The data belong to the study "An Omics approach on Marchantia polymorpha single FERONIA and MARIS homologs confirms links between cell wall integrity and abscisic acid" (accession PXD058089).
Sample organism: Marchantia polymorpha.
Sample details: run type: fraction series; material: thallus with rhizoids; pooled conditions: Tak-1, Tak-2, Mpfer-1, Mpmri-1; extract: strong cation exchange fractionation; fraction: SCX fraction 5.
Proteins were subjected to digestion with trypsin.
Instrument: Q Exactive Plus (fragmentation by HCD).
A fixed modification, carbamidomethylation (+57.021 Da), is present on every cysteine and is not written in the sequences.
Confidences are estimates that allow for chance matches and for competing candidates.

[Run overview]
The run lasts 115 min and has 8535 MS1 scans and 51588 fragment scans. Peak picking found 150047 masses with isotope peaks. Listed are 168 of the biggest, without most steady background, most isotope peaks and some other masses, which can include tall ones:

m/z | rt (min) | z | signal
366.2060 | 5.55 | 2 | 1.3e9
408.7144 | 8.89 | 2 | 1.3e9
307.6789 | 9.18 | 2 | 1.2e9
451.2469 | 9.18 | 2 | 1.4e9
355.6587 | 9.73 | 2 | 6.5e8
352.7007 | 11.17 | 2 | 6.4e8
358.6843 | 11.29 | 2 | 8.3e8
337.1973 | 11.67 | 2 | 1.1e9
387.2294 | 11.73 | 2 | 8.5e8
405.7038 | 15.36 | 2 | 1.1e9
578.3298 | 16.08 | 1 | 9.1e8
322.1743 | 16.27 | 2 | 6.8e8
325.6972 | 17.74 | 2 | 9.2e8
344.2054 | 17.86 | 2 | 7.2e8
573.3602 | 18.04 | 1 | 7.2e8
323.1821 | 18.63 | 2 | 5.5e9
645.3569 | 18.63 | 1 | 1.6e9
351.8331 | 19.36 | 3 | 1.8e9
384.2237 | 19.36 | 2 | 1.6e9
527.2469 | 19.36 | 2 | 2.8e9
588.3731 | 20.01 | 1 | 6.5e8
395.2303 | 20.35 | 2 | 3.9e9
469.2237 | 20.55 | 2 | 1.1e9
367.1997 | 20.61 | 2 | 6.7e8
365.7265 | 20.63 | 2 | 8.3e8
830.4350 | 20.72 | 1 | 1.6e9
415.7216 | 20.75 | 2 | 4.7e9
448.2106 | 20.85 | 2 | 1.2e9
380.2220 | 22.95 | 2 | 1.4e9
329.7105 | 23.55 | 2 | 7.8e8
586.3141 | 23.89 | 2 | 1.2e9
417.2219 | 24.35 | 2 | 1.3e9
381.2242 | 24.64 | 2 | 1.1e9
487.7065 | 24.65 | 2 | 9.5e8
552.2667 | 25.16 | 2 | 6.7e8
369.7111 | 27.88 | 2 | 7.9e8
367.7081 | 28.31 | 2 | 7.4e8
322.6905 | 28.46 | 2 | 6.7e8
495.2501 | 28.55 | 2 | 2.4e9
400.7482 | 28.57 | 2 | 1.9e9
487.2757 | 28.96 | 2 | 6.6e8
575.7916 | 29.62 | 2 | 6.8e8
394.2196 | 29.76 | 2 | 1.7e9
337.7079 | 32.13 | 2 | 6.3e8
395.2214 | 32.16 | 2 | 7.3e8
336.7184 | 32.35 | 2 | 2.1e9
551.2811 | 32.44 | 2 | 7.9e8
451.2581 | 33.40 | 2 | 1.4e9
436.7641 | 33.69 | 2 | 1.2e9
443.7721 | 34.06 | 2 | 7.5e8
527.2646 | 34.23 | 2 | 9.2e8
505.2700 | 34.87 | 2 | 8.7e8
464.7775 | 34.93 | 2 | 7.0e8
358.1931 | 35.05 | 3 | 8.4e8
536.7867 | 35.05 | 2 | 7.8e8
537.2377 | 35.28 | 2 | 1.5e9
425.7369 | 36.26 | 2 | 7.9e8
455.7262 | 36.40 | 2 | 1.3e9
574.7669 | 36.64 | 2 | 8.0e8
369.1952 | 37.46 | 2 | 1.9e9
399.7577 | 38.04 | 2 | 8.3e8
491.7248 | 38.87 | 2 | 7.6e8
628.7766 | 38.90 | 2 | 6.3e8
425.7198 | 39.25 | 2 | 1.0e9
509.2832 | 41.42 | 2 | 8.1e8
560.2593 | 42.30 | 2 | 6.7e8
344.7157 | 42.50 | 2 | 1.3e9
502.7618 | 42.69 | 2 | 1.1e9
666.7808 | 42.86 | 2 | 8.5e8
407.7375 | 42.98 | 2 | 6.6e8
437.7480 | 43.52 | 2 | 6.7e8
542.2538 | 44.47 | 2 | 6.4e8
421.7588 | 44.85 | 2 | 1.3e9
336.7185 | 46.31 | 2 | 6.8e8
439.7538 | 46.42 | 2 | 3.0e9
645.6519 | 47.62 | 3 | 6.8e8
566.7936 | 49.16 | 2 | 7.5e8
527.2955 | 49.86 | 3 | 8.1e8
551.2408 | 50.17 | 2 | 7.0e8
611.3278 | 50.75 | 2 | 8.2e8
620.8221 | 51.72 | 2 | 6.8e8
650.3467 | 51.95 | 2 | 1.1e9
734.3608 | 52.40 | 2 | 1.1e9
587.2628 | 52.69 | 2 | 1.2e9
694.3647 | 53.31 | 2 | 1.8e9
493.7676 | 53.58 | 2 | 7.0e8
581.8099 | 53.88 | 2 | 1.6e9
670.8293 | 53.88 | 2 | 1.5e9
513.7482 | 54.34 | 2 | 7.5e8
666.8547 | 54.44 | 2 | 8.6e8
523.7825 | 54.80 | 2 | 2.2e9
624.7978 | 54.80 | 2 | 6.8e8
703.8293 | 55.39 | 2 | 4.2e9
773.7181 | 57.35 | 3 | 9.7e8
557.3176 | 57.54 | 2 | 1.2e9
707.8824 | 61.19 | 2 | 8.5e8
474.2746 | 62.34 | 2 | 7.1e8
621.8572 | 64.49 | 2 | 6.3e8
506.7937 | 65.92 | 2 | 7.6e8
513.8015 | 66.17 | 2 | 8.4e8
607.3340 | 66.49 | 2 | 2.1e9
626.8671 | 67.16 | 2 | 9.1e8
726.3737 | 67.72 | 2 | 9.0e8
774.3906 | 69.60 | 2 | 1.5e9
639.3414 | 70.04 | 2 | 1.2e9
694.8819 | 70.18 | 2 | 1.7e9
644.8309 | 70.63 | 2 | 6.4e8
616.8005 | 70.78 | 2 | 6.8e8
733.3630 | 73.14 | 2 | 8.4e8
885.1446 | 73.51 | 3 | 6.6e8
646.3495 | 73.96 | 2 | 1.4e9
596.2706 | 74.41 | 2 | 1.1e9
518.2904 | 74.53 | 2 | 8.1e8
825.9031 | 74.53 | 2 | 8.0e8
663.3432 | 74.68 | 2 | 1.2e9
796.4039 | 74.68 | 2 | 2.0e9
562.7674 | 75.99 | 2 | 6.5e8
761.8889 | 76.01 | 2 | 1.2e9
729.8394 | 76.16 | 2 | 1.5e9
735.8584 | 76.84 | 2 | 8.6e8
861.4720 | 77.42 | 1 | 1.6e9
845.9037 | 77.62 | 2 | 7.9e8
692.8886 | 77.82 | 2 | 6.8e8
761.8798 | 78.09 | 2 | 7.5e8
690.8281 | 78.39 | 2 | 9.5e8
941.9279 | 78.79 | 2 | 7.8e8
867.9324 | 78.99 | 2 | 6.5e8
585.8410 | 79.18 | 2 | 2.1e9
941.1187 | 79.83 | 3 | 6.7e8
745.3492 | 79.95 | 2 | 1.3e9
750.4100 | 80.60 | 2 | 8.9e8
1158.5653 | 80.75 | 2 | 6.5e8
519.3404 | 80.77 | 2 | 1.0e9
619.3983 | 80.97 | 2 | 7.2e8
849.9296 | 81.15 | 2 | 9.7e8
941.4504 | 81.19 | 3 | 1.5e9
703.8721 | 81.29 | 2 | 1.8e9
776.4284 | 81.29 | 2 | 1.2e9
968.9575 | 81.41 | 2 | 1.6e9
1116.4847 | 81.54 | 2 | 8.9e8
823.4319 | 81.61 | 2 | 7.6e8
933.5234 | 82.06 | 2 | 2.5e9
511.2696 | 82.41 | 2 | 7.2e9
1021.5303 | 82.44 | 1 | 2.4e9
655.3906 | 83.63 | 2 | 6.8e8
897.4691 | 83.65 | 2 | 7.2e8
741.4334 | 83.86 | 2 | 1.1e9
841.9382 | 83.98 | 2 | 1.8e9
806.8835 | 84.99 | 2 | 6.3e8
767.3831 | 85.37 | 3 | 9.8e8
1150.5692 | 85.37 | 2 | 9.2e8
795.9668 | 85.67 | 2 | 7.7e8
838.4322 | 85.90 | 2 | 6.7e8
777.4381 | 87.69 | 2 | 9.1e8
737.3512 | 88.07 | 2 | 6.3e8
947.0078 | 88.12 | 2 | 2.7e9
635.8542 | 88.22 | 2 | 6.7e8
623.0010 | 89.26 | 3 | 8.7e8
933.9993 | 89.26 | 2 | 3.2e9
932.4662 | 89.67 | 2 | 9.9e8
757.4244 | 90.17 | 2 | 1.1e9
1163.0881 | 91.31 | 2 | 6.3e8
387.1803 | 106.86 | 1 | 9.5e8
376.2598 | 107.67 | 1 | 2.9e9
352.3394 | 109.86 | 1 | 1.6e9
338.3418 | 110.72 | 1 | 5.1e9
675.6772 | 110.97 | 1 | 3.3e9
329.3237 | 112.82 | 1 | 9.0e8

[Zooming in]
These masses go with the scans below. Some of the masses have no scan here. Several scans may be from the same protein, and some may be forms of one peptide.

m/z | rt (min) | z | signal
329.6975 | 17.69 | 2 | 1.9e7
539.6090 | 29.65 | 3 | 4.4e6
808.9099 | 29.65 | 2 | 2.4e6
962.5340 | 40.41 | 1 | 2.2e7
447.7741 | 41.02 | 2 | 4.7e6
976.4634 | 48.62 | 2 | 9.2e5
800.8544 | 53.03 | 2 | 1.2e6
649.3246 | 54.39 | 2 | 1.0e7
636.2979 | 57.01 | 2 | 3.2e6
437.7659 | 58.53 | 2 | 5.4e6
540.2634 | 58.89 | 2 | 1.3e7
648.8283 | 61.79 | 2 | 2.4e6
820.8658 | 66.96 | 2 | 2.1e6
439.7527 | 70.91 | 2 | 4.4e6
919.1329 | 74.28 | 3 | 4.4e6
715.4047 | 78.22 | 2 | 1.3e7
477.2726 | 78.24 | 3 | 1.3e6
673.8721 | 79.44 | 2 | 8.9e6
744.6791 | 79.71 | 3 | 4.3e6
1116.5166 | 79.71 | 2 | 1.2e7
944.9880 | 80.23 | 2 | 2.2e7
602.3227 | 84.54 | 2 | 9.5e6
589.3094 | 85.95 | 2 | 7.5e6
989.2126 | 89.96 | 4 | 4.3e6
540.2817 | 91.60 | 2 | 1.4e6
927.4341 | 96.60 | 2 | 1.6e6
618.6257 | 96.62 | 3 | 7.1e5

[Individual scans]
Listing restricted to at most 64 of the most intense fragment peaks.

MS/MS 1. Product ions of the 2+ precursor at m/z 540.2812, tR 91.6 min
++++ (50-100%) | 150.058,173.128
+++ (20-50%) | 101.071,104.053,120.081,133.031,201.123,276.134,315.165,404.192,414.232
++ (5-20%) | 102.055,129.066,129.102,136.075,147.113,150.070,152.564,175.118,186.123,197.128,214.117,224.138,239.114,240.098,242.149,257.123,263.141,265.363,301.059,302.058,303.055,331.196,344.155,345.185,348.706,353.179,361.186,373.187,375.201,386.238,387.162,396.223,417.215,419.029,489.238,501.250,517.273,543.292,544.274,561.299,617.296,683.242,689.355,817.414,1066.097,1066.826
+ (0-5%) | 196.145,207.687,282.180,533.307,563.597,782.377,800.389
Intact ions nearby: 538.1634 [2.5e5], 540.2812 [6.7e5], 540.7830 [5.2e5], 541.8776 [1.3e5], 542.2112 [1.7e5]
Leading candidate: SLNVFQQIM (confidence 99%)
From: Uncharacterized protein (AXG93_2507s1200, A0A176W5J6)
Explained peaks:
m/z 150.058: y1
m/z 263.141: y2
m/z 201.123: b2
m/z 315.165: b3
m/z 414.232: b4
m/z 561.299: b5
m/z 689.355: b6
m/z 817.414: b7
m/z 373.187: y3-H2O
m/z 396.223: b4-H2O
m/z 543.292: b5-H2O
m/z 544.274: b5-NH3
m/z 800.389: b7-NH3
m/z 173.128: a2
m/z 386.238: a4
m/z 533.307: a5
m/z 186.123: NV-CO internal
m/z 214.117: NV internal
m/z 242.149: QI internal
m/z 257.123: QQ internal
m/z 276.134: FQ internal
m/z 361.186: NVF internal
m/z 375.201: VFQ internal
m/z 404.192: FQQ internal
m/z 517.273: FQQI internal
m/z 101.071: Imm-Q
m/z 104.053: Imm-M
m/z 120.081: Imm-F

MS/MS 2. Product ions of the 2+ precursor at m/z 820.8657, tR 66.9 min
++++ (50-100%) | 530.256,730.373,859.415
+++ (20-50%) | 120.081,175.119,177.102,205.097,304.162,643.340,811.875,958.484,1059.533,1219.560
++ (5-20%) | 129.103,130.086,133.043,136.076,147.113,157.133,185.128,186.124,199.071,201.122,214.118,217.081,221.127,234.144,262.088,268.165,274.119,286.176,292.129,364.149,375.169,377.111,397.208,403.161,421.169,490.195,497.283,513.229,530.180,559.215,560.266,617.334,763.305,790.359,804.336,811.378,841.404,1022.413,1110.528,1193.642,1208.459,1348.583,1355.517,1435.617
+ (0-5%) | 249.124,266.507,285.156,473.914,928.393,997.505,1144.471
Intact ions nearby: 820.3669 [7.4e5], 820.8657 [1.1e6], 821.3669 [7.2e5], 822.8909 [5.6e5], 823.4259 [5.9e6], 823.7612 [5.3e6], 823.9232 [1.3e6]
Leading candidate: LATFDAAM[+15.9949]DEYYSK (confidence 90%)
From: CCHC-type domain-containing protein (AXG93_4452s1030, A0A176VWA8)
Explained peaks:
m/z 147.113: y1
m/z 234.144: y2
m/z 397.208: y3
m/z 560.266: y4
m/z 804.336: y6
m/z 1022.413: y8
m/z 185.128: b2
m/z 286.176: b3
m/z 129.103: y1-H2O
m/z 130.086: y1-NH3
m/z 1144.471: y10-CH4SO
m/z 268.165: b3-H2O
m/z 530.256: b5-H2O
m/z 157.133: a2
m/z 364.149: TFD internal
m/z 120.081: Imm-F
m/z 136.076: Imm-Y
Apparently also in the isolation window: GFSECTVESLPEER/2 at m/z 820.37, with y1 175.119, b2 205.097, b3 292.129, y2 304.162, b4 421.169, y5 643.340, y6 730.373, y7 859.415, y8 958.484, y9 1059.533, y10 1219.560

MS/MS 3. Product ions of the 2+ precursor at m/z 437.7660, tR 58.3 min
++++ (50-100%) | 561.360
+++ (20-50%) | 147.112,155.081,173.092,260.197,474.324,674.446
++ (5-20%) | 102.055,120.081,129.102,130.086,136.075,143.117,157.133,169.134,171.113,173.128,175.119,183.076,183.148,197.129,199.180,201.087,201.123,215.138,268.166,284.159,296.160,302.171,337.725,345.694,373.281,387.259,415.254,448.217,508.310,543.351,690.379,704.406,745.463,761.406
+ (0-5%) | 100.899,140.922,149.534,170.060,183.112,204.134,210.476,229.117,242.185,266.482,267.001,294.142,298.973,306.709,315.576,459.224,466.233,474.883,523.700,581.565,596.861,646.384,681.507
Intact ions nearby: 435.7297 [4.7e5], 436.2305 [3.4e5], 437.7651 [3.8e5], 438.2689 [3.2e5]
Leading candidate: EAISTLLK (confidence 99%)
From: CCHC-type domain-containing protein (AXG93_4452s1030, A0A176VWA8)
Explained peaks:
m/z 147.112: y1
m/z 260.197: y2
m/z 373.281: y3
m/z 474.324: y4
m/z 561.360: y5
m/z 674.446: y6
m/z 337.725: y6++
m/z 201.087: b2
m/z 129.102: y1-H2O
m/z 130.086: y1-NH3
m/z 242.185: y2-H2O
m/z 543.351: y5-H2O
m/z 183.076: b2-H2O
m/z 296.160: b3-H2O
m/z 102.055: a1
m/z 173.092: a2
m/z 173.128: IS-CO internal
m/z 183.112: IS-H2O internal
m/z 197.129: TL-H2O internal
m/z 201.123: IS internal
m/z 215.138: TL internal
m/z 284.159: IST-H2O internal
m/z 302.171: IST internal
m/z 415.254: ISTL internal

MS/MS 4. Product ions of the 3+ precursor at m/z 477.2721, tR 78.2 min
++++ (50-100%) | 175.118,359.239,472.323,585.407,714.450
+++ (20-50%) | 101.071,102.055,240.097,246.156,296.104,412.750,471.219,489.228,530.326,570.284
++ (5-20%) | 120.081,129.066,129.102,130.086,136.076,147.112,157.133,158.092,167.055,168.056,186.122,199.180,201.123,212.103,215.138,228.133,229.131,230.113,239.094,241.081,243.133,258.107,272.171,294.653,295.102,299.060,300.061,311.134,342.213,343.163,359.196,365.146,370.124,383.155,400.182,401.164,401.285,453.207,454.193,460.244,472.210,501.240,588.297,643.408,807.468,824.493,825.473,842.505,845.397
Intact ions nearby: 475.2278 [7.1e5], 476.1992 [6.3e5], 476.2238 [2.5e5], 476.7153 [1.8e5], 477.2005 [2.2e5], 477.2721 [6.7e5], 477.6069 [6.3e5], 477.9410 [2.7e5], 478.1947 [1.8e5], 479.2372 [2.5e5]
Leading candidate: QTSTAVQELILAR (confidence 99%)
From: PCI domain-containing protein (AXG93_1217s1130, A0A176VU50)
Explained peaks:
m/z 175.118: y1
m/z 246.156: y2
m/z 359.239: y3
m/z 472.323: y4
m/z 585.407: y5
m/z 714.450: y6
m/z 842.505: y7
m/z 230.113: b2
m/z 489.228: b5
m/z 588.297: b6
m/z 845.397: b8
m/z 158.092: y1-NH3
m/z 229.131: y2-NH3
m/z 342.213: y3-NH3
m/z 824.493: y7-H2O
m/z 825.473: y7-NH3
m/z 412.750: y7-H2O++
m/z 212.103: b2-H2O
m/z 400.182: b4-H2O
m/z 401.164: b4-NH3
m/z 471.219: b5-H2O
m/z 570.284: b6-H2O
m/z 101.071: a1
m/z 215.138: EL-CO internal
m/z 228.133: VQ internal
m/z 240.097: QE-H2O internal
m/z 243.133: EL internal
m/z 258.107: QE internal
m/z 102.055: Imm-E

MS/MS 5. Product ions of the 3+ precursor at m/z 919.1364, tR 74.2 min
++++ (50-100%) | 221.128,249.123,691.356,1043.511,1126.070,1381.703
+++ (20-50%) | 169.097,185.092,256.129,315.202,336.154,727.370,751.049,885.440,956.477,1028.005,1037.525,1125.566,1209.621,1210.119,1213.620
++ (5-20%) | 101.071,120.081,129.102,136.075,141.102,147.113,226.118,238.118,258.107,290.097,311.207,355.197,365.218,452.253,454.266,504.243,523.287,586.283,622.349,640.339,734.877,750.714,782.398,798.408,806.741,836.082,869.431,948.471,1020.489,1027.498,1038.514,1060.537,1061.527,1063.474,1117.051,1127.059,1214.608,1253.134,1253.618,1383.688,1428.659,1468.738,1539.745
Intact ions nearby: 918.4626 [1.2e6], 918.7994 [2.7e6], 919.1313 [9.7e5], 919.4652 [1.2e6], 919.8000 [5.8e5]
Leading candidate: TFSPAPVSAVQEASPAGLSASASSTHPAK selected as M+2 (confidence 99%)
From: Rieske domain-containing protein (AXG93_1333s1100, A0A176WP47)
Explained peaks:
m/z 147.113: y1
m/z 315.202: y3
m/z 640.339: y6
m/z 727.370: y7
m/z 798.408: y8
m/z 885.440: y9
m/z 956.477: y10
m/z 1043.511: y11
m/z 1213.620: y13
m/z 1381.703: y15
m/z 691.356: y15++
m/z 1468.738: y16
m/z 734.877: y16++
m/z 948.471: y20++
m/z 1027.498: y22++
m/z 1125.566: y24++
m/z 1209.621: y26++
m/z 806.741: y26+++
m/z 1253.134: y27++
m/z 249.123: b2
m/z 336.154: b3
m/z 504.243: b5
m/z 1214.608: b12
m/z 129.102: y1-H2O
m/z 1117.051: y24-NH3++
m/z 221.128: a2
m/z 141.102: PA-CO internal
m/z 169.097: PA internal
m/z 185.092: SP internal
m/z 226.118: PAG internal
m/z 238.118: SPA-H2O internal
m/z 256.129: SPA internal
m/z 258.107: QE internal
m/z 355.197: APVS internal
m/z 365.218: PAPV internal
m/z 454.266: PVSAV internal
m/z 523.287: PAPVSA internal
m/z 101.071: Imm-Q
m/z 120.081: Imm-F
m/z 1028.005: y22++ M+1
m/z 1126.070: y24++ M+1
m/z 1210.119: y26++ M+1

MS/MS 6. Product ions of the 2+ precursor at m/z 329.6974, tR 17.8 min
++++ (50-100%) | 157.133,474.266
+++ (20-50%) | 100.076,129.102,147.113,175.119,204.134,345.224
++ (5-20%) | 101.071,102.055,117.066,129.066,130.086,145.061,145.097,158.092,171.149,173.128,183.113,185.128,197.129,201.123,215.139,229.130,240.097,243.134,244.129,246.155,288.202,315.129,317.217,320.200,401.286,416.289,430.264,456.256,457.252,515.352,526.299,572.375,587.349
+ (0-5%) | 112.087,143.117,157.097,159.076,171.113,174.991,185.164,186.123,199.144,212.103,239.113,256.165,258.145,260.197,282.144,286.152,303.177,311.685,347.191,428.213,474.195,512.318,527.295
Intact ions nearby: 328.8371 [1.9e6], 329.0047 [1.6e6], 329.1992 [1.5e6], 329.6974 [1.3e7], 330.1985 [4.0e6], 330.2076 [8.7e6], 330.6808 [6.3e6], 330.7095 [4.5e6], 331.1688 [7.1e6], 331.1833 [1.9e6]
Leading candidate: ALGVNGK (confidence 55%)
From: CCHC-type domain-containing protein (AXG93_4452s1030, A0A176VWA8), if the peptide is right
Explained peaks:
m/z 147.113: y1
m/z 204.134: y2
m/z 474.266: y5
m/z 587.349: y6
m/z 185.128: b2
m/z 129.102: y1-H2O
m/z 130.086: y1-NH3
m/z 186.123: y2-H2O
m/z 157.133: a2

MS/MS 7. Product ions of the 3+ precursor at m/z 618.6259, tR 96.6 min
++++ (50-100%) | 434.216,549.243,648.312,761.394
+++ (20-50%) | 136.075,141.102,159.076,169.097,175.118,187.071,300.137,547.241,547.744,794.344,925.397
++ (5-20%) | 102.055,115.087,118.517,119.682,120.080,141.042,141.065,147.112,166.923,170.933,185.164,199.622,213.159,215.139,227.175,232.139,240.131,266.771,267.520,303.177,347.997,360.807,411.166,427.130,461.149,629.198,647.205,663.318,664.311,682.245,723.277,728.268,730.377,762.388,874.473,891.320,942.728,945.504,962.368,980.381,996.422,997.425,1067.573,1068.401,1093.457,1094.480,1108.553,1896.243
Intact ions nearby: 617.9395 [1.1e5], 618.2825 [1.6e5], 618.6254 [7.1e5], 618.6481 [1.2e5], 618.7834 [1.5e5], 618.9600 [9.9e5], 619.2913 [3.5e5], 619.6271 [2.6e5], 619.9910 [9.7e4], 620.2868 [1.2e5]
Leading candidate: GETEDDVYAILVDMAGR (confidence 99%)
From: Uncharacterized protein (AXG93_2507s1200, A0A176W5J6)
Explained peaks:
m/z 175.118: y1
m/z 232.139: y2
m/z 303.177: y3
m/z 434.216: y4
m/z 549.243: y5
m/z 648.312: y6
m/z 761.394: y7
m/z 874.473: y8
m/z 187.071: b2
m/z 980.381: b9
m/z 1093.457: b10
m/z 629.198: b6-H2O
m/z 728.268: b7-H2O
m/z 962.368: b9-H2O
m/z 159.076: a2
m/z 185.164: LV-CO internal
m/z 213.159: LV internal
m/z 227.175: IL internal
m/z 461.149: TEDD internal
m/z 102.055: Imm-E
m/z 136.075: Imm-Y

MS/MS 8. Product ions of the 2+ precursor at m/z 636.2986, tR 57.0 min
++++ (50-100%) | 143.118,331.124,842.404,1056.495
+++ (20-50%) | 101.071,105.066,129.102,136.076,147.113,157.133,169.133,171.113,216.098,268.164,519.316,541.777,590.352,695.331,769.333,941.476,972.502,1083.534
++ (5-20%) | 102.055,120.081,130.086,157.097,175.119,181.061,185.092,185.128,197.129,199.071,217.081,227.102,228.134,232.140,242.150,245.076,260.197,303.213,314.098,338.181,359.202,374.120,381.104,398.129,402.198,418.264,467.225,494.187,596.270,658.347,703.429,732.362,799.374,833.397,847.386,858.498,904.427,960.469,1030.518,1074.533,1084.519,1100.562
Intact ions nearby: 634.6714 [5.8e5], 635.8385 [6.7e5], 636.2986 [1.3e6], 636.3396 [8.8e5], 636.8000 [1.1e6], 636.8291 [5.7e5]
Leading candidate: SQDVFVEEYR (confidence 99%)
From: Rieske domain-containing protein (AXG93_1333s1100, A0A176WP47)
Explained peaks:
m/z 175.119: y1
m/z 338.181: y2
m/z 467.225: y3
m/z 596.270: y4
m/z 695.331: y5
m/z 842.404: y6
m/z 941.476: y7
m/z 1056.495: y8
m/z 216.098: b2
m/z 331.124: b3
m/z 199.071: b2-NH3
m/z 314.098: b3-NH3
m/z 101.071: Imm-Q
m/z 102.055: Imm-E
m/z 120.081: Imm-F
m/z 136.076: Imm-Y

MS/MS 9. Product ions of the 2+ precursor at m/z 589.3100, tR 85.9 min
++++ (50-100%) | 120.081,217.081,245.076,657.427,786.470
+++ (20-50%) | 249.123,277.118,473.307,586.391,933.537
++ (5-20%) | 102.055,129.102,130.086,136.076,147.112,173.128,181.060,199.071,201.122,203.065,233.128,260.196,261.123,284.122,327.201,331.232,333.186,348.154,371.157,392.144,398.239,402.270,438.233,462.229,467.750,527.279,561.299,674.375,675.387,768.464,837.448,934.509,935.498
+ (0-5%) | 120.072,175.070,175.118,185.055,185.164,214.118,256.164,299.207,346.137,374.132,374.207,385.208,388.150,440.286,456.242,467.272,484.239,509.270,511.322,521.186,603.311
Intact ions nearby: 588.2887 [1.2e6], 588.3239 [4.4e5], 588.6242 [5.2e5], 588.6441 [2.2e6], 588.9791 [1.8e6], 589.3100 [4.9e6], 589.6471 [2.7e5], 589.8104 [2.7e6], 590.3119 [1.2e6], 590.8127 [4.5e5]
Leading candidate: DEFEALAAAIK (confidence 99%)
From: CCHC-type domain-containing protein (AXG93_4452s1030, A0A176VWA8)
Explained peaks:
m/z 147.112: y1
m/z 260.196: y2
m/z 331.232: y3
m/z 402.270: y4
m/z 473.307: y5
m/z 586.391: y6
m/z 657.427: y7
m/z 786.470: y8
m/z 933.537: y9
m/z 467.272: y9++
m/z 245.076: b2
m/z 392.144: b3
m/z 521.186: b4
m/z 129.102: y1-H2O
m/z 130.086: y1-NH3
m/z 768.464: y8-H2O
m/z 374.132: b3-H2O
m/z 217.081: a2
m/z 214.118: AAA internal
m/z 249.123: EF-CO internal
m/z 256.164: ALA internal
m/z 277.118: EF internal
m/z 327.201: ALAA internal
m/z 348.154: FEA internal
m/z 385.208: EALA internal
m/z 102.055: Imm-E
m/z 120.081: Imm-F

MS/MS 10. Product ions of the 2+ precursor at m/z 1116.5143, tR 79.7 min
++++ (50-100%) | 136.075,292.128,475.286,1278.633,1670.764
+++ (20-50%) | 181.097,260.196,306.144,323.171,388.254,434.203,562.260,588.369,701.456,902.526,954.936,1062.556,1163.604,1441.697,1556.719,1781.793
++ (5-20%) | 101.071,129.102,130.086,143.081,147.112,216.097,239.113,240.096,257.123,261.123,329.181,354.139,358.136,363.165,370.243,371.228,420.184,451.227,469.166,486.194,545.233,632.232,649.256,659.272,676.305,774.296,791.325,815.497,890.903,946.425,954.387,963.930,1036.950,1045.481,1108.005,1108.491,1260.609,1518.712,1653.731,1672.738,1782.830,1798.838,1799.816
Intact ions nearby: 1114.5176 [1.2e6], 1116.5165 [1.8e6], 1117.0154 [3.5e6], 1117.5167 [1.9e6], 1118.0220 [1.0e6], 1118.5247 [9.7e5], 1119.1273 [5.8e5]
Leading candidate: AAYQQNDYDTCSNLLSQLK (confidence 99%)
From: PCI domain-containing protein (AXG93_1217s1130, A0A176VU50)
Explained peaks:
m/z 147.112: y1
m/z 260.196: y2
m/z 388.254: y3
m/z 475.286: y4
m/z 588.369: y5
m/z 701.456: y6
m/z 815.497: y7
m/z 902.526: y8
m/z 1062.556: y9
m/z 1163.604: y10
m/z 1278.633: y11
m/z 1441.697: y12
m/z 1556.719: y13
m/z 1670.764: y14
m/z 1798.838: y15
m/z 1045.481: y17++
m/z 143.081: b2
m/z 306.144: b3
m/z 434.203: b4
m/z 562.260: b5
m/z 676.305: b6
m/z 791.325: b7
m/z 954.387: b8
m/z 129.102: y1-H2O
m/z 130.086: y1-NH3
m/z 370.243: y3-H2O
m/z 371.228: y3-NH3
m/z 1653.731: y14-NH3
m/z 1781.793: y15-NH3
m/z 890.903: y15-H2O++
m/z 954.936: y16-H2O++
m/z 545.233: b5-NH3
m/z 659.272: b6-NH3
m/z 774.296: b7-NH3
m/z 1108.005: prec-NH3++
m/z 216.097: SQ internal
m/z 257.123: QQ internal
m/z 292.128: YQ internal
m/z 329.181: LSQ internal
m/z 358.136: QND internal
m/z 363.165: AYQ internal
m/z 420.184: YQQ internal
m/z 486.194: QQND internal
m/z 101.071: Imm-Q
m/z 136.075: Imm-Y

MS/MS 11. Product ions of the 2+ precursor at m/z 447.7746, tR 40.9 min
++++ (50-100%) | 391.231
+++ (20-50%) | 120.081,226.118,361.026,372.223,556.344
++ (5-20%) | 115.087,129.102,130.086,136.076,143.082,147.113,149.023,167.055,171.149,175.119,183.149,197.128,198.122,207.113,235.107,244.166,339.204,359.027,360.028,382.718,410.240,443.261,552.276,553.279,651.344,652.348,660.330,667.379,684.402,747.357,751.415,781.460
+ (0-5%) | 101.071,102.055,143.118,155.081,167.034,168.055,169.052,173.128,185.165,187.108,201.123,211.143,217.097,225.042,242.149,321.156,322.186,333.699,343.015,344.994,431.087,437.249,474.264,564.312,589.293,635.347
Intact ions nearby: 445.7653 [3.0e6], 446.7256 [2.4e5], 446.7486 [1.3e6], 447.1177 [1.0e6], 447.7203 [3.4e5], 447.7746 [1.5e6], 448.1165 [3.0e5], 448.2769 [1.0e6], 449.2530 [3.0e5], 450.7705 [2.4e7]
Leading candidate: IPQLAPGAK (confidence 99%)
From: Rieske domain-containing protein (AXG93_1333s1100, A0A176WP47)
Explained peaks:
m/z 147.113: y1
m/z 372.223: y4
m/z 443.261: y5
m/z 556.344: y6
m/z 684.402: y7
m/z 781.460: y8
m/z 391.231: y8++
m/z 211.143: b2
m/z 339.204: b3
m/z 129.102: y1-H2O
m/z 130.086: y1-NH3
m/z 201.123: y2-NH3
m/z 667.379: y7-NH3
m/z 382.718: y8-NH3++
m/z 183.149: a2
m/z 155.081: PG internal
m/z 198.122: PQ-CO internal
m/z 226.118: PQ internal
m/z 242.149: QL internal
m/z 410.240: PQLA internal
m/z 564.312: PQLAPG internal
m/z 101.071: Imm-Q

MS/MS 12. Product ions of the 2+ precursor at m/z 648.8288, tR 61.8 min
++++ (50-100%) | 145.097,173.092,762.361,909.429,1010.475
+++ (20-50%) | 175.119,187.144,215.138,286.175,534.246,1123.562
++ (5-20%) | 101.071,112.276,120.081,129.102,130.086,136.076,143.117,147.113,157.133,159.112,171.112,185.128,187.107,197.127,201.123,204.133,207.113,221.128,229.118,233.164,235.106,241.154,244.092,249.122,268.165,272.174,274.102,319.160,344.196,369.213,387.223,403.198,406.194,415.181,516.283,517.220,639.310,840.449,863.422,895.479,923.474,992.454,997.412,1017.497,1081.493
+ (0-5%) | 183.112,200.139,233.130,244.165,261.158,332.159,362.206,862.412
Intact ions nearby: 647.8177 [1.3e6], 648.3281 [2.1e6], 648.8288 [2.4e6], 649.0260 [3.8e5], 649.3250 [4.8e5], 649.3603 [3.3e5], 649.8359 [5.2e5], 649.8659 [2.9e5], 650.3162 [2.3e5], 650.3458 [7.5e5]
Leading candidate: TAITFIDQSDGK selected as M+1 (confidence 99%)
From: Plasma membrane ATPase (Mp_3g12380, A0AAF6B023)
Explained peaks:
m/z 147.113: y1
m/z 204.133: y2
m/z 319.160: y3
m/z 406.194: y4
m/z 534.246: y5
m/z 762.361: y7
m/z 909.429: y8
m/z 1010.475: y9
m/z 1123.562: y10
m/z 173.092: b2
m/z 286.175: b3
m/z 387.223: b4
m/z 129.102: y1-H2O
m/z 130.086: y1-NH3
m/z 187.107: y2-NH3
m/z 517.220: y5-NH3
m/z 268.165: b3-H2O
m/z 369.213: b4-H2O
m/z 516.283: b5-H2O
m/z 145.097: a2
m/z 157.133: AI-CO internal
m/z 185.128: AI internal
m/z 187.144: IT-CO internal
m/z 197.127: IT-H2O internal
m/z 201.123: ID-CO internal
m/z 215.138: IT internal
m/z 221.128: TF-CO internal
m/z 229.118: ID internal
m/z 233.164: FI-CO internal
m/z 244.092: DQ internal
m/z 249.122: TF internal
m/z 261.158: FI internal
m/z 344.196: ITF-H2O internal
m/z 362.206: ITF internal
m/z 101.071: Imm-Q
m/z 120.081: Imm-F

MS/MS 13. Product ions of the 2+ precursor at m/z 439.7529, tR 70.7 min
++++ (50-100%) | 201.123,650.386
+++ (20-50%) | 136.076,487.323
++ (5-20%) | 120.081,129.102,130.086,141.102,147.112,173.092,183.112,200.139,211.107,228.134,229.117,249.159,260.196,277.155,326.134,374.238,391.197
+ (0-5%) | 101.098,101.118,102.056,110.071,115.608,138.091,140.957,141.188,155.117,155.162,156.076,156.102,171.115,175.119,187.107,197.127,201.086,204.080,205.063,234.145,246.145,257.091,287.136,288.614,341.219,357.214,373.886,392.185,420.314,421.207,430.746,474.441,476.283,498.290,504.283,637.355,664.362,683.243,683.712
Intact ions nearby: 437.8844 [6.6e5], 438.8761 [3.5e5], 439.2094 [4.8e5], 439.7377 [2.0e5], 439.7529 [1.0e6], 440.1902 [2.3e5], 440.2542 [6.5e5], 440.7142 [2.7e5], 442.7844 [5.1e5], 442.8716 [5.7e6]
Leading candidate: DLYLNLK (confidence 99%)
From: Rieske domain-containing protein (AXG93_1333s1100, A0A176WP47)
Explained peaks:
m/z 147.112: y1
m/z 260.196: y2
m/z 374.238: y3
m/z 487.323: y4
m/z 650.386: y5
m/z 229.117: b2
m/z 129.102: y1-H2O
m/z 130.086: y1-NH3
m/z 357.214: y3-NH3
m/z 211.107: b2-H2O
m/z 201.123: a2
m/z 430.746: prec-H2O++
m/z 200.139: LN-CO internal
m/z 228.134: LN internal
m/z 249.159: LY-CO internal
m/z 277.155: LY internal
m/z 341.219: LNL internal
m/z 391.197: YLN internal
m/z 504.283: LYLN internal
m/z 136.076: Imm-Y

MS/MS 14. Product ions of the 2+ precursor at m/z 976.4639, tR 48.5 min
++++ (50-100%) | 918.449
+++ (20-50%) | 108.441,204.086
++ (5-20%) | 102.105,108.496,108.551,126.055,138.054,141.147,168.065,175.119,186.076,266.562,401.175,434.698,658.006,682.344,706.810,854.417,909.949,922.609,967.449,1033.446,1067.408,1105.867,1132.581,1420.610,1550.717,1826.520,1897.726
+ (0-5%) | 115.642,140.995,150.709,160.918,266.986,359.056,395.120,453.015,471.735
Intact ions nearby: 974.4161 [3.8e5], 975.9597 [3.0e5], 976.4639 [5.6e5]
Leading candidate: DERPTYVGDSQNLATER selected as M+1 (confidence 80%)
From: CCHC-type domain-containing protein (AXG93_4452s1030, A0A176VWA8), if the peptide is right
Explained peaks:
m/z 175.119: y1
m/z 1550.717: y14
m/z 401.175: b3
m/z 918.449: b8
m/z 1033.446: b9
m/z 909.949: y16-NH3++
m/z 967.449: prec-NH3++

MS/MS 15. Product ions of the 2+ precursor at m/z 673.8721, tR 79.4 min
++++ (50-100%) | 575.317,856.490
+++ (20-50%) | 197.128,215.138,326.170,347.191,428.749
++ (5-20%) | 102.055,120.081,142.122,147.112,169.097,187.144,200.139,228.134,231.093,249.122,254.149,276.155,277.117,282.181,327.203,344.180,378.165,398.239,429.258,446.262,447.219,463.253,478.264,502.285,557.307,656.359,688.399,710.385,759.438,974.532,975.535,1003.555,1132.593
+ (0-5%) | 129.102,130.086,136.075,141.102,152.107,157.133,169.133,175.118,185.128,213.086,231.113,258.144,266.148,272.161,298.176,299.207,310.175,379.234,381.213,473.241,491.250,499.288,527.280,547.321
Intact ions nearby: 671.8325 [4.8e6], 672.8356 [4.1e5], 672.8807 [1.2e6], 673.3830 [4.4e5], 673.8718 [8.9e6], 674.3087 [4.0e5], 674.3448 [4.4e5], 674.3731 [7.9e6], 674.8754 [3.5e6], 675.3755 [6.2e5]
Leading candidate: LTEFPALPPAYK (confidence 99%)
From: PCI domain-containing protein (AXG93_1217s1130, A0A176VU50)
Explained peaks:
m/z 147.112: y1
m/z 310.175: y2
m/z 381.213: y3
m/z 478.264: y4
m/z 575.317: y5
m/z 688.399: y6
m/z 759.438: y7
m/z 856.490: y8
m/z 428.749: y8++
m/z 1003.555: y9
m/z 502.285: y9++
m/z 1132.593: y10
m/z 215.138: b2
m/z 344.180: b3
m/z 491.250: b4
m/z 129.102: y1-H2O
m/z 130.086: y1-NH3
m/z 197.128: b2-H2O
m/z 326.170: b3-H2O
m/z 473.241: b4-H2O
m/z 187.144: a2
m/z 463.253: a4
m/z 141.102: PA-CO internal
m/z 157.133: AL-CO internal
m/z 169.097: PA internal
m/z 185.128: AL internal
m/z 249.122: EF-CO internal
m/z 266.148: PPA internal
m/z 277.117: EF internal
m/z 282.181: PAL internal
m/z 378.165: TEF internal
m/z 379.234: PALP internal
m/z 547.321: PALPPA internal
m/z 102.055: Imm-E
m/z 120.081: Imm-F
m/z 136.075: Imm-Y

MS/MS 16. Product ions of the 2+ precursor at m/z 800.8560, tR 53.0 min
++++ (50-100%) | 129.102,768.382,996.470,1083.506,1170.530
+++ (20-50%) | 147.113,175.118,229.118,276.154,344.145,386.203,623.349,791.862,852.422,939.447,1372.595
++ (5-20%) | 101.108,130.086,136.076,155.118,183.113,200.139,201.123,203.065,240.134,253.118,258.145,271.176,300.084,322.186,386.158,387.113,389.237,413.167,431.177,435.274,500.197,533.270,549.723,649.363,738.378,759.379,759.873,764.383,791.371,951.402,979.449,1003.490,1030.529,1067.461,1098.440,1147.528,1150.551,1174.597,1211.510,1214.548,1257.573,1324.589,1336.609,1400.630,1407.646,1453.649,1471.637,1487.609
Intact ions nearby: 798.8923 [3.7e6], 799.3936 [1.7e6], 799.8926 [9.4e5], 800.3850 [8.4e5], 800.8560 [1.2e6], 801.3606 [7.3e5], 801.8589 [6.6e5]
Leading candidate: LDDSSSGSNDSTLFR (confidence 99%)
From: Maspardin (AXG93_948s1240, A0A176VIW2)
Explained peaks:
m/z 175.118: y1
m/z 322.186: y2
m/z 435.274: y3
m/z 623.349: y5
m/z 738.378: y6
m/z 852.422: y7
m/z 939.447: y8
m/z 996.470: y9
m/z 1083.506: y10
m/z 1170.530: y11
m/z 1257.573: y12
m/z 1372.595: y13
m/z 1487.609: y14
m/z 229.118: b2
m/z 344.145: b3
m/z 431.177: b4
m/z 979.449: y9-NH3
m/z 413.167: b4-H2O
m/z 500.197: b5-H2O
m/z 201.123: a2
m/z 791.862: prec-H2O++
m/z 203.065: DS internal
Apparently also in the isolation window: KAADFSTDDM[+15.9949]ILEK/2 at m/z 800.38, with y1 147.113, b2 200.139, b3 271.176, y2 276.154, b4 386.203, y3 389.237, b5 533.270, y6 764.383, b9 951.402, b10 1098.440, y12 1400.630, b13 1453.649

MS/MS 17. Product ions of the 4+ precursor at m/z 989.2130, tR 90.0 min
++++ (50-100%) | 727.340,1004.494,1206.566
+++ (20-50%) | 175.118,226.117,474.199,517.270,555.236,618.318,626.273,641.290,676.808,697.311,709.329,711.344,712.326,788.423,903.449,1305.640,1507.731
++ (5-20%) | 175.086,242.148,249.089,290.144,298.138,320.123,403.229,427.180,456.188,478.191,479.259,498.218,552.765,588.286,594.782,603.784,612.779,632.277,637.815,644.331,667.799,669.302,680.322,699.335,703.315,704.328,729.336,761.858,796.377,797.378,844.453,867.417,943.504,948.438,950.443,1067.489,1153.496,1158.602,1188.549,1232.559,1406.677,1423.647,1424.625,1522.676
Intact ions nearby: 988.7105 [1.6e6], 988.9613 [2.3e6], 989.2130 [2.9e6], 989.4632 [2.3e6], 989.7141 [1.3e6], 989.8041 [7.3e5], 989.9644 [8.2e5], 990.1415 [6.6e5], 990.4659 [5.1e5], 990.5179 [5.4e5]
Leading candidate: unassigned

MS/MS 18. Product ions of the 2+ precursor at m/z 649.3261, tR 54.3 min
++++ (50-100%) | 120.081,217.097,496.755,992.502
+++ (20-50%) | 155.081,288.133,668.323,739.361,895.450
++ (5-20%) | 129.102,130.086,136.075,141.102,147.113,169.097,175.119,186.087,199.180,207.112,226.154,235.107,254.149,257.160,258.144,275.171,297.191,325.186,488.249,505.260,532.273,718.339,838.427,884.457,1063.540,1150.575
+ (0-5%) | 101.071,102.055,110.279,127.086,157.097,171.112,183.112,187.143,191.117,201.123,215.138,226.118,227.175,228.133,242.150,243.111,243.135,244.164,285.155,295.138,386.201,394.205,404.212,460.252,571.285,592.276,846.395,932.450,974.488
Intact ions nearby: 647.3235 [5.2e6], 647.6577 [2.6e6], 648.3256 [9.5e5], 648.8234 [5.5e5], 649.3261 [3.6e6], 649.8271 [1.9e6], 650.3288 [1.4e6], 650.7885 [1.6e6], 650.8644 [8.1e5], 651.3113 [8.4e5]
Leading candidate: FSAPGVAYTEQK (confidence 99%)
From: Rieske domain-containing protein (AXG93_1333s1100, A0A176WP47)
Explained peaks:
m/z 147.113: y1
m/z 275.171: y2
m/z 404.212: y3
m/z 505.260: y4
m/z 668.323: y5
m/z 739.361: y6
m/z 838.427: y7
m/z 895.450: y8
m/z 992.502: y9
m/z 496.755: y9++
m/z 1063.540: y10
m/z 532.273: y10++
m/z 1150.575: y11
m/z 235.107: b2
m/z 129.102: y1-H2O
m/z 130.086: y1-NH3
m/z 257.160: y2-H2O
m/z 258.144: y2-NH3
m/z 386.201: y3-H2O
m/z 974.488: y9-H2O
m/z 217.097: b2-H2O
m/z 288.133: b3-H2O
m/z 207.112: a2
m/z 127.086: PG-CO internal
m/z 141.102: AP-CO internal
m/z 155.081: PG internal
m/z 157.097: GV internal
m/z 169.097: AP internal
m/z 171.112: VA internal
m/z 226.118: APG internal
m/z 228.133: GVA internal
m/z 254.149: PGV internal
m/z 325.186: APGV internal
m/z 488.249: PGVAY internal
m/z 101.071: Imm-Q
m/z 102.055: Imm-E
m/z 120.081: Imm-F
m/z 136.075: Imm-Y

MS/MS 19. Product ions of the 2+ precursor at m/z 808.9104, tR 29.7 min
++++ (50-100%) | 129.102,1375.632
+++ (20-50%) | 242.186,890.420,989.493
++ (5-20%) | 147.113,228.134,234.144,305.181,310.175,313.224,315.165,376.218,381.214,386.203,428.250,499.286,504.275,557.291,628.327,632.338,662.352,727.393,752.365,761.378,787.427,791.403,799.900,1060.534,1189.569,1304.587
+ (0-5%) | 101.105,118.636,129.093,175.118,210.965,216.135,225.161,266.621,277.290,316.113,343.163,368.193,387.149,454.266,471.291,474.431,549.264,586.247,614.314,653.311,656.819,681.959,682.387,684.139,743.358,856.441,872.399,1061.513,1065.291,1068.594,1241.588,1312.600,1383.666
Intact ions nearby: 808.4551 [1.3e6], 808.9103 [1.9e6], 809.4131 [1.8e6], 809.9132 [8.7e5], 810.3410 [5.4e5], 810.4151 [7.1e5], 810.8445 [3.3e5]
Leading candidate: LKADEAVEEQQAASK (confidence 99%)
From: CCHC-type domain-containing protein (AXG93_4452s1030, A0A176VWA8)
Explained peaks:
m/z 147.113: y1
m/z 234.144: y2
m/z 305.181: y3
m/z 376.218: y4
m/z 504.275: y5
m/z 632.338: y6
m/z 761.378: y7
m/z 890.420: y8
m/z 989.493: y9
m/z 1060.534: y10
m/z 1189.569: y11
m/z 1304.587: y12
m/z 1375.632: y13
m/z 752.365: y14++
m/z 242.186: b2
m/z 313.224: b3
m/z 428.250: b4
m/z 557.291: b5
m/z 628.327: b6
m/z 727.393: b7
m/z 856.441: b8
m/z 1241.588: b11
m/z 656.819: b12++
m/z 1383.666: b13
m/z 129.102: y1-H2O
m/z 216.135: y2-H2O
m/z 743.358: y7-H2O
m/z 872.399: y8-H2O
m/z 225.161: b2-NH3
m/z 799.900: prec-H2O++
m/z 315.165: KAD internal
m/z 316.113: ADE internal
m/z 387.149: EEQ internal

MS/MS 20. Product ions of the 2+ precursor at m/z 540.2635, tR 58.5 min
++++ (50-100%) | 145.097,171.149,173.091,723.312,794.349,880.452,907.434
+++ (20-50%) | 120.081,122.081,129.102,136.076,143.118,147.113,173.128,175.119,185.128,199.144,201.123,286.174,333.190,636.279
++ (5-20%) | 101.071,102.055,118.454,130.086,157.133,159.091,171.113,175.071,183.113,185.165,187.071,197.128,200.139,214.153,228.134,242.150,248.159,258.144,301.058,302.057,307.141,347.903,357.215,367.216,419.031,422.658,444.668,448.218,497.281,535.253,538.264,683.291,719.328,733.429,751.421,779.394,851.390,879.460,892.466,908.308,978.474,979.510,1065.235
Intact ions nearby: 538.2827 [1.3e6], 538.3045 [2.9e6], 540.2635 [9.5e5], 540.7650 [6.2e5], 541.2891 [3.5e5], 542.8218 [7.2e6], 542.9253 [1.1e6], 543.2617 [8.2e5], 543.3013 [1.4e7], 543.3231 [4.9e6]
Leading candidate: TALASGMDWK (confidence 99%)
From: CCHC-type domain-containing protein (AXG93_4452s1030, A0A176VWA8)
Explained peaks:
m/z 147.113: y1
m/z 333.190: y2
m/z 448.218: y3
m/z 636.279: y5
m/z 723.312: y6
m/z 794.349: y7
m/z 907.434: y8
m/z 978.474: y9
m/z 173.091: b2
m/z 286.174: b3
m/z 357.215: b4
m/z 129.102: y1-H2O
m/z 130.086: y1-NH3
m/z 145.097: a2
m/z 157.133: AL-CO internal
m/z 185.128: AL internal
m/z 159.091: Imm-W

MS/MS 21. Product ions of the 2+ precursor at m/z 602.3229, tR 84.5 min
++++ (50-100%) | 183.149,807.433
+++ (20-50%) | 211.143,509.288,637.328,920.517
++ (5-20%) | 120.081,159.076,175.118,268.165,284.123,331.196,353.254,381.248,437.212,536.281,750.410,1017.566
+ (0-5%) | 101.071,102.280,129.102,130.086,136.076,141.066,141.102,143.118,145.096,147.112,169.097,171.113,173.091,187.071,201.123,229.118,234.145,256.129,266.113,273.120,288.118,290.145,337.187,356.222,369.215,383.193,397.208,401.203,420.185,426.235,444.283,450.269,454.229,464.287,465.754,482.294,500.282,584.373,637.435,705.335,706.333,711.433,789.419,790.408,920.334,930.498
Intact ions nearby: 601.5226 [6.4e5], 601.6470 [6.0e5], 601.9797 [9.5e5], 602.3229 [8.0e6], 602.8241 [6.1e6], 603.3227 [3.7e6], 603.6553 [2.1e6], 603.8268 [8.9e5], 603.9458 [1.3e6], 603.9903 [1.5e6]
Leading candidate: DAPLGLTVFDR (confidence 99%)
From: Rieske domain-containing protein (AXG93_1333s1100, A0A176WP47)
Explained peaks:
m/z 175.118: y1
m/z 290.145: y2
m/z 437.212: y3
m/z 536.281: y4
m/z 637.328: y5
m/z 750.410: y6
m/z 807.433: y7
m/z 920.517: y8
m/z 1017.566: y9
m/z 509.288: y9++
m/z 187.071: b2
m/z 284.123: b3
m/z 397.208: b4
m/z 454.229: b5
m/z 273.120: y2-NH3
m/z 420.185: y3-NH3
m/z 789.419: y7-H2O
m/z 790.408: y7-NH3
m/z 500.282: y9-H2O++
m/z 266.113: b3-H2O
m/z 159.076: a2
m/z 256.129: a3
m/z 369.215: a4
m/z 426.235: a5
m/z 141.102: AP-CO internal
m/z 143.118: LG-CO internal
m/z 169.097: AP internal
m/z 171.113: LG internal
m/z 183.149: PL-CO internal
m/z 201.123: TV internal
m/z 211.143: PL internal
m/z 268.165: PLG internal
m/z 381.248: PLGL internal
m/z 482.294: PLGLT internal
m/z 120.081: Imm-F

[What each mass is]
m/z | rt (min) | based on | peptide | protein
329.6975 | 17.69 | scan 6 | ALGVNGK (uncertain) | CCHC-type domain-containing protein (A0A176VWA8), if the peptide is right
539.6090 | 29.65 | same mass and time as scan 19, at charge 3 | LKADEAVEEQQAASK | CCHC-type domain-containing protein (A0A176VWA8)
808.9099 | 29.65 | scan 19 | LKADEAVEEQQAASK | CCHC-type domain-containing protein (A0A176VWA8)
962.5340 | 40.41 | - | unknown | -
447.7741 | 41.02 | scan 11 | IPQLAPGAK | Rieske domain-containing protein (A0A176WP47)
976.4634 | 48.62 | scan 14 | DERPTYVGDSQNLATER selected as M+1 (uncertain) | CCHC-type domain-containing protein (A0A176VWA8), if the peptide is right
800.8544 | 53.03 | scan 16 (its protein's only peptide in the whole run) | LDDSSSGSNDSTLFR | Maspardin (A0A176VIW2) (rests on one peptide)
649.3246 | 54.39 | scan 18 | FSAPGVAYTEQK | Rieske domain-containing protein (A0A176WP47)
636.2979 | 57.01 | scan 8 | SQDVFVEEYR | Rieske domain-containing protein (A0A176WP47)
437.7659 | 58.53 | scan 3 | EAISTLLK | CCHC-type domain-containing protein (A0A176VWA8)
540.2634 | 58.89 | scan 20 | TALASGMDWK | CCHC-type domain-containing protein (A0A176VWA8)
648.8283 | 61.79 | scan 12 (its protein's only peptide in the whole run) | TAITFIDQSDGK selected as M+1 | Plasma membrane ATPase (A0AAF6B023) (rests on one peptide)
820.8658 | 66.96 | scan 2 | LATFDAAM[+15.9949]DEYYSK | CCHC-type domain-containing protein (A0A176VWA8)
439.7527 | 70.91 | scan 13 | DLYLNLK | Rieske domain-containing protein (A0A176WP47)
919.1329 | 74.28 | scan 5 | TFSPAPVSAVQEASPAGLSASASSTHPAK selected as M+2 | Rieske domain-containing protein (A0A176WP47)
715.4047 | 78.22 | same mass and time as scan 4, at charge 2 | QTSTAVQELILAR | PCI domain-containing protein (A0A176VU50)
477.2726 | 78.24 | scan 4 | QTSTAVQELILAR | PCI domain-containing protein (A0A176VU50)
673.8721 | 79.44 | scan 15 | LTEFPALPPAYK | PCI domain-containing protein (A0A176VU50)
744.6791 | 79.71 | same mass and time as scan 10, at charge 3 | AAYQQNDYDTCSNLLSQLK | PCI domain-containing protein (A0A176VU50)
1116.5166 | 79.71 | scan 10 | AAYQQNDYDTCSNLLSQLK | PCI domain-containing protein (A0A176VU50)
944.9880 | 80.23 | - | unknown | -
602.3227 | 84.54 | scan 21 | DAPLGLTVFDR | Rieske domain-containing protein (A0A176WP47)
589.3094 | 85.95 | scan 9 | DEFEALAAAIK | CCHC-type domain-containing protein (A0A176VWA8)
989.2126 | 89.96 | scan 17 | unknown | -
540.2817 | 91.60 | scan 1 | SLNVFQQIM | Uncharacterized protein (A0A176W5J6)
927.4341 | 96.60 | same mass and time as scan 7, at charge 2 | GETEDDVYAILVDMAGR | Uncharacterized protein (A0A176W5J6)
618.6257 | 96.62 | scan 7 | GETEDDVYAILVDMAGR | Uncharacterized protein (A0A176W5J6)

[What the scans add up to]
- Scans 1 and 7: 2 peptides of Uncharacterized protein (AXG93_2507s1200, A0A176W5J6). These scans cover residues 177-193 and 265-273 of its 278 residues.
- Scans 2, 3, 9, 19 and 20: 5 peptides of CCHC-type domain-containing protein (AXG93_4452s1030, A0A176VWA8). These scans cover residues 175-182, 187-201, 282-292, 356-369 and 434-443 of its 1258 residues. Scans 6 and 14 may belong here too.
- Scans 4, 10 and 15: 3 peptides of PCI domain-containing protein (AXG93_1217s1130, A0A176VU50). These scans cover residues 17-35 and 38-62 of its 267 residues.
- Scans 5, 8, 11, 13, 18 and 21: 6 peptides of Rieske domain-containing protein (AXG93_1333s1100, A0A176WP47). These scans cover residues 137-147, 201-209, 330-341, 425-441 and 459-487 of its 582 residues.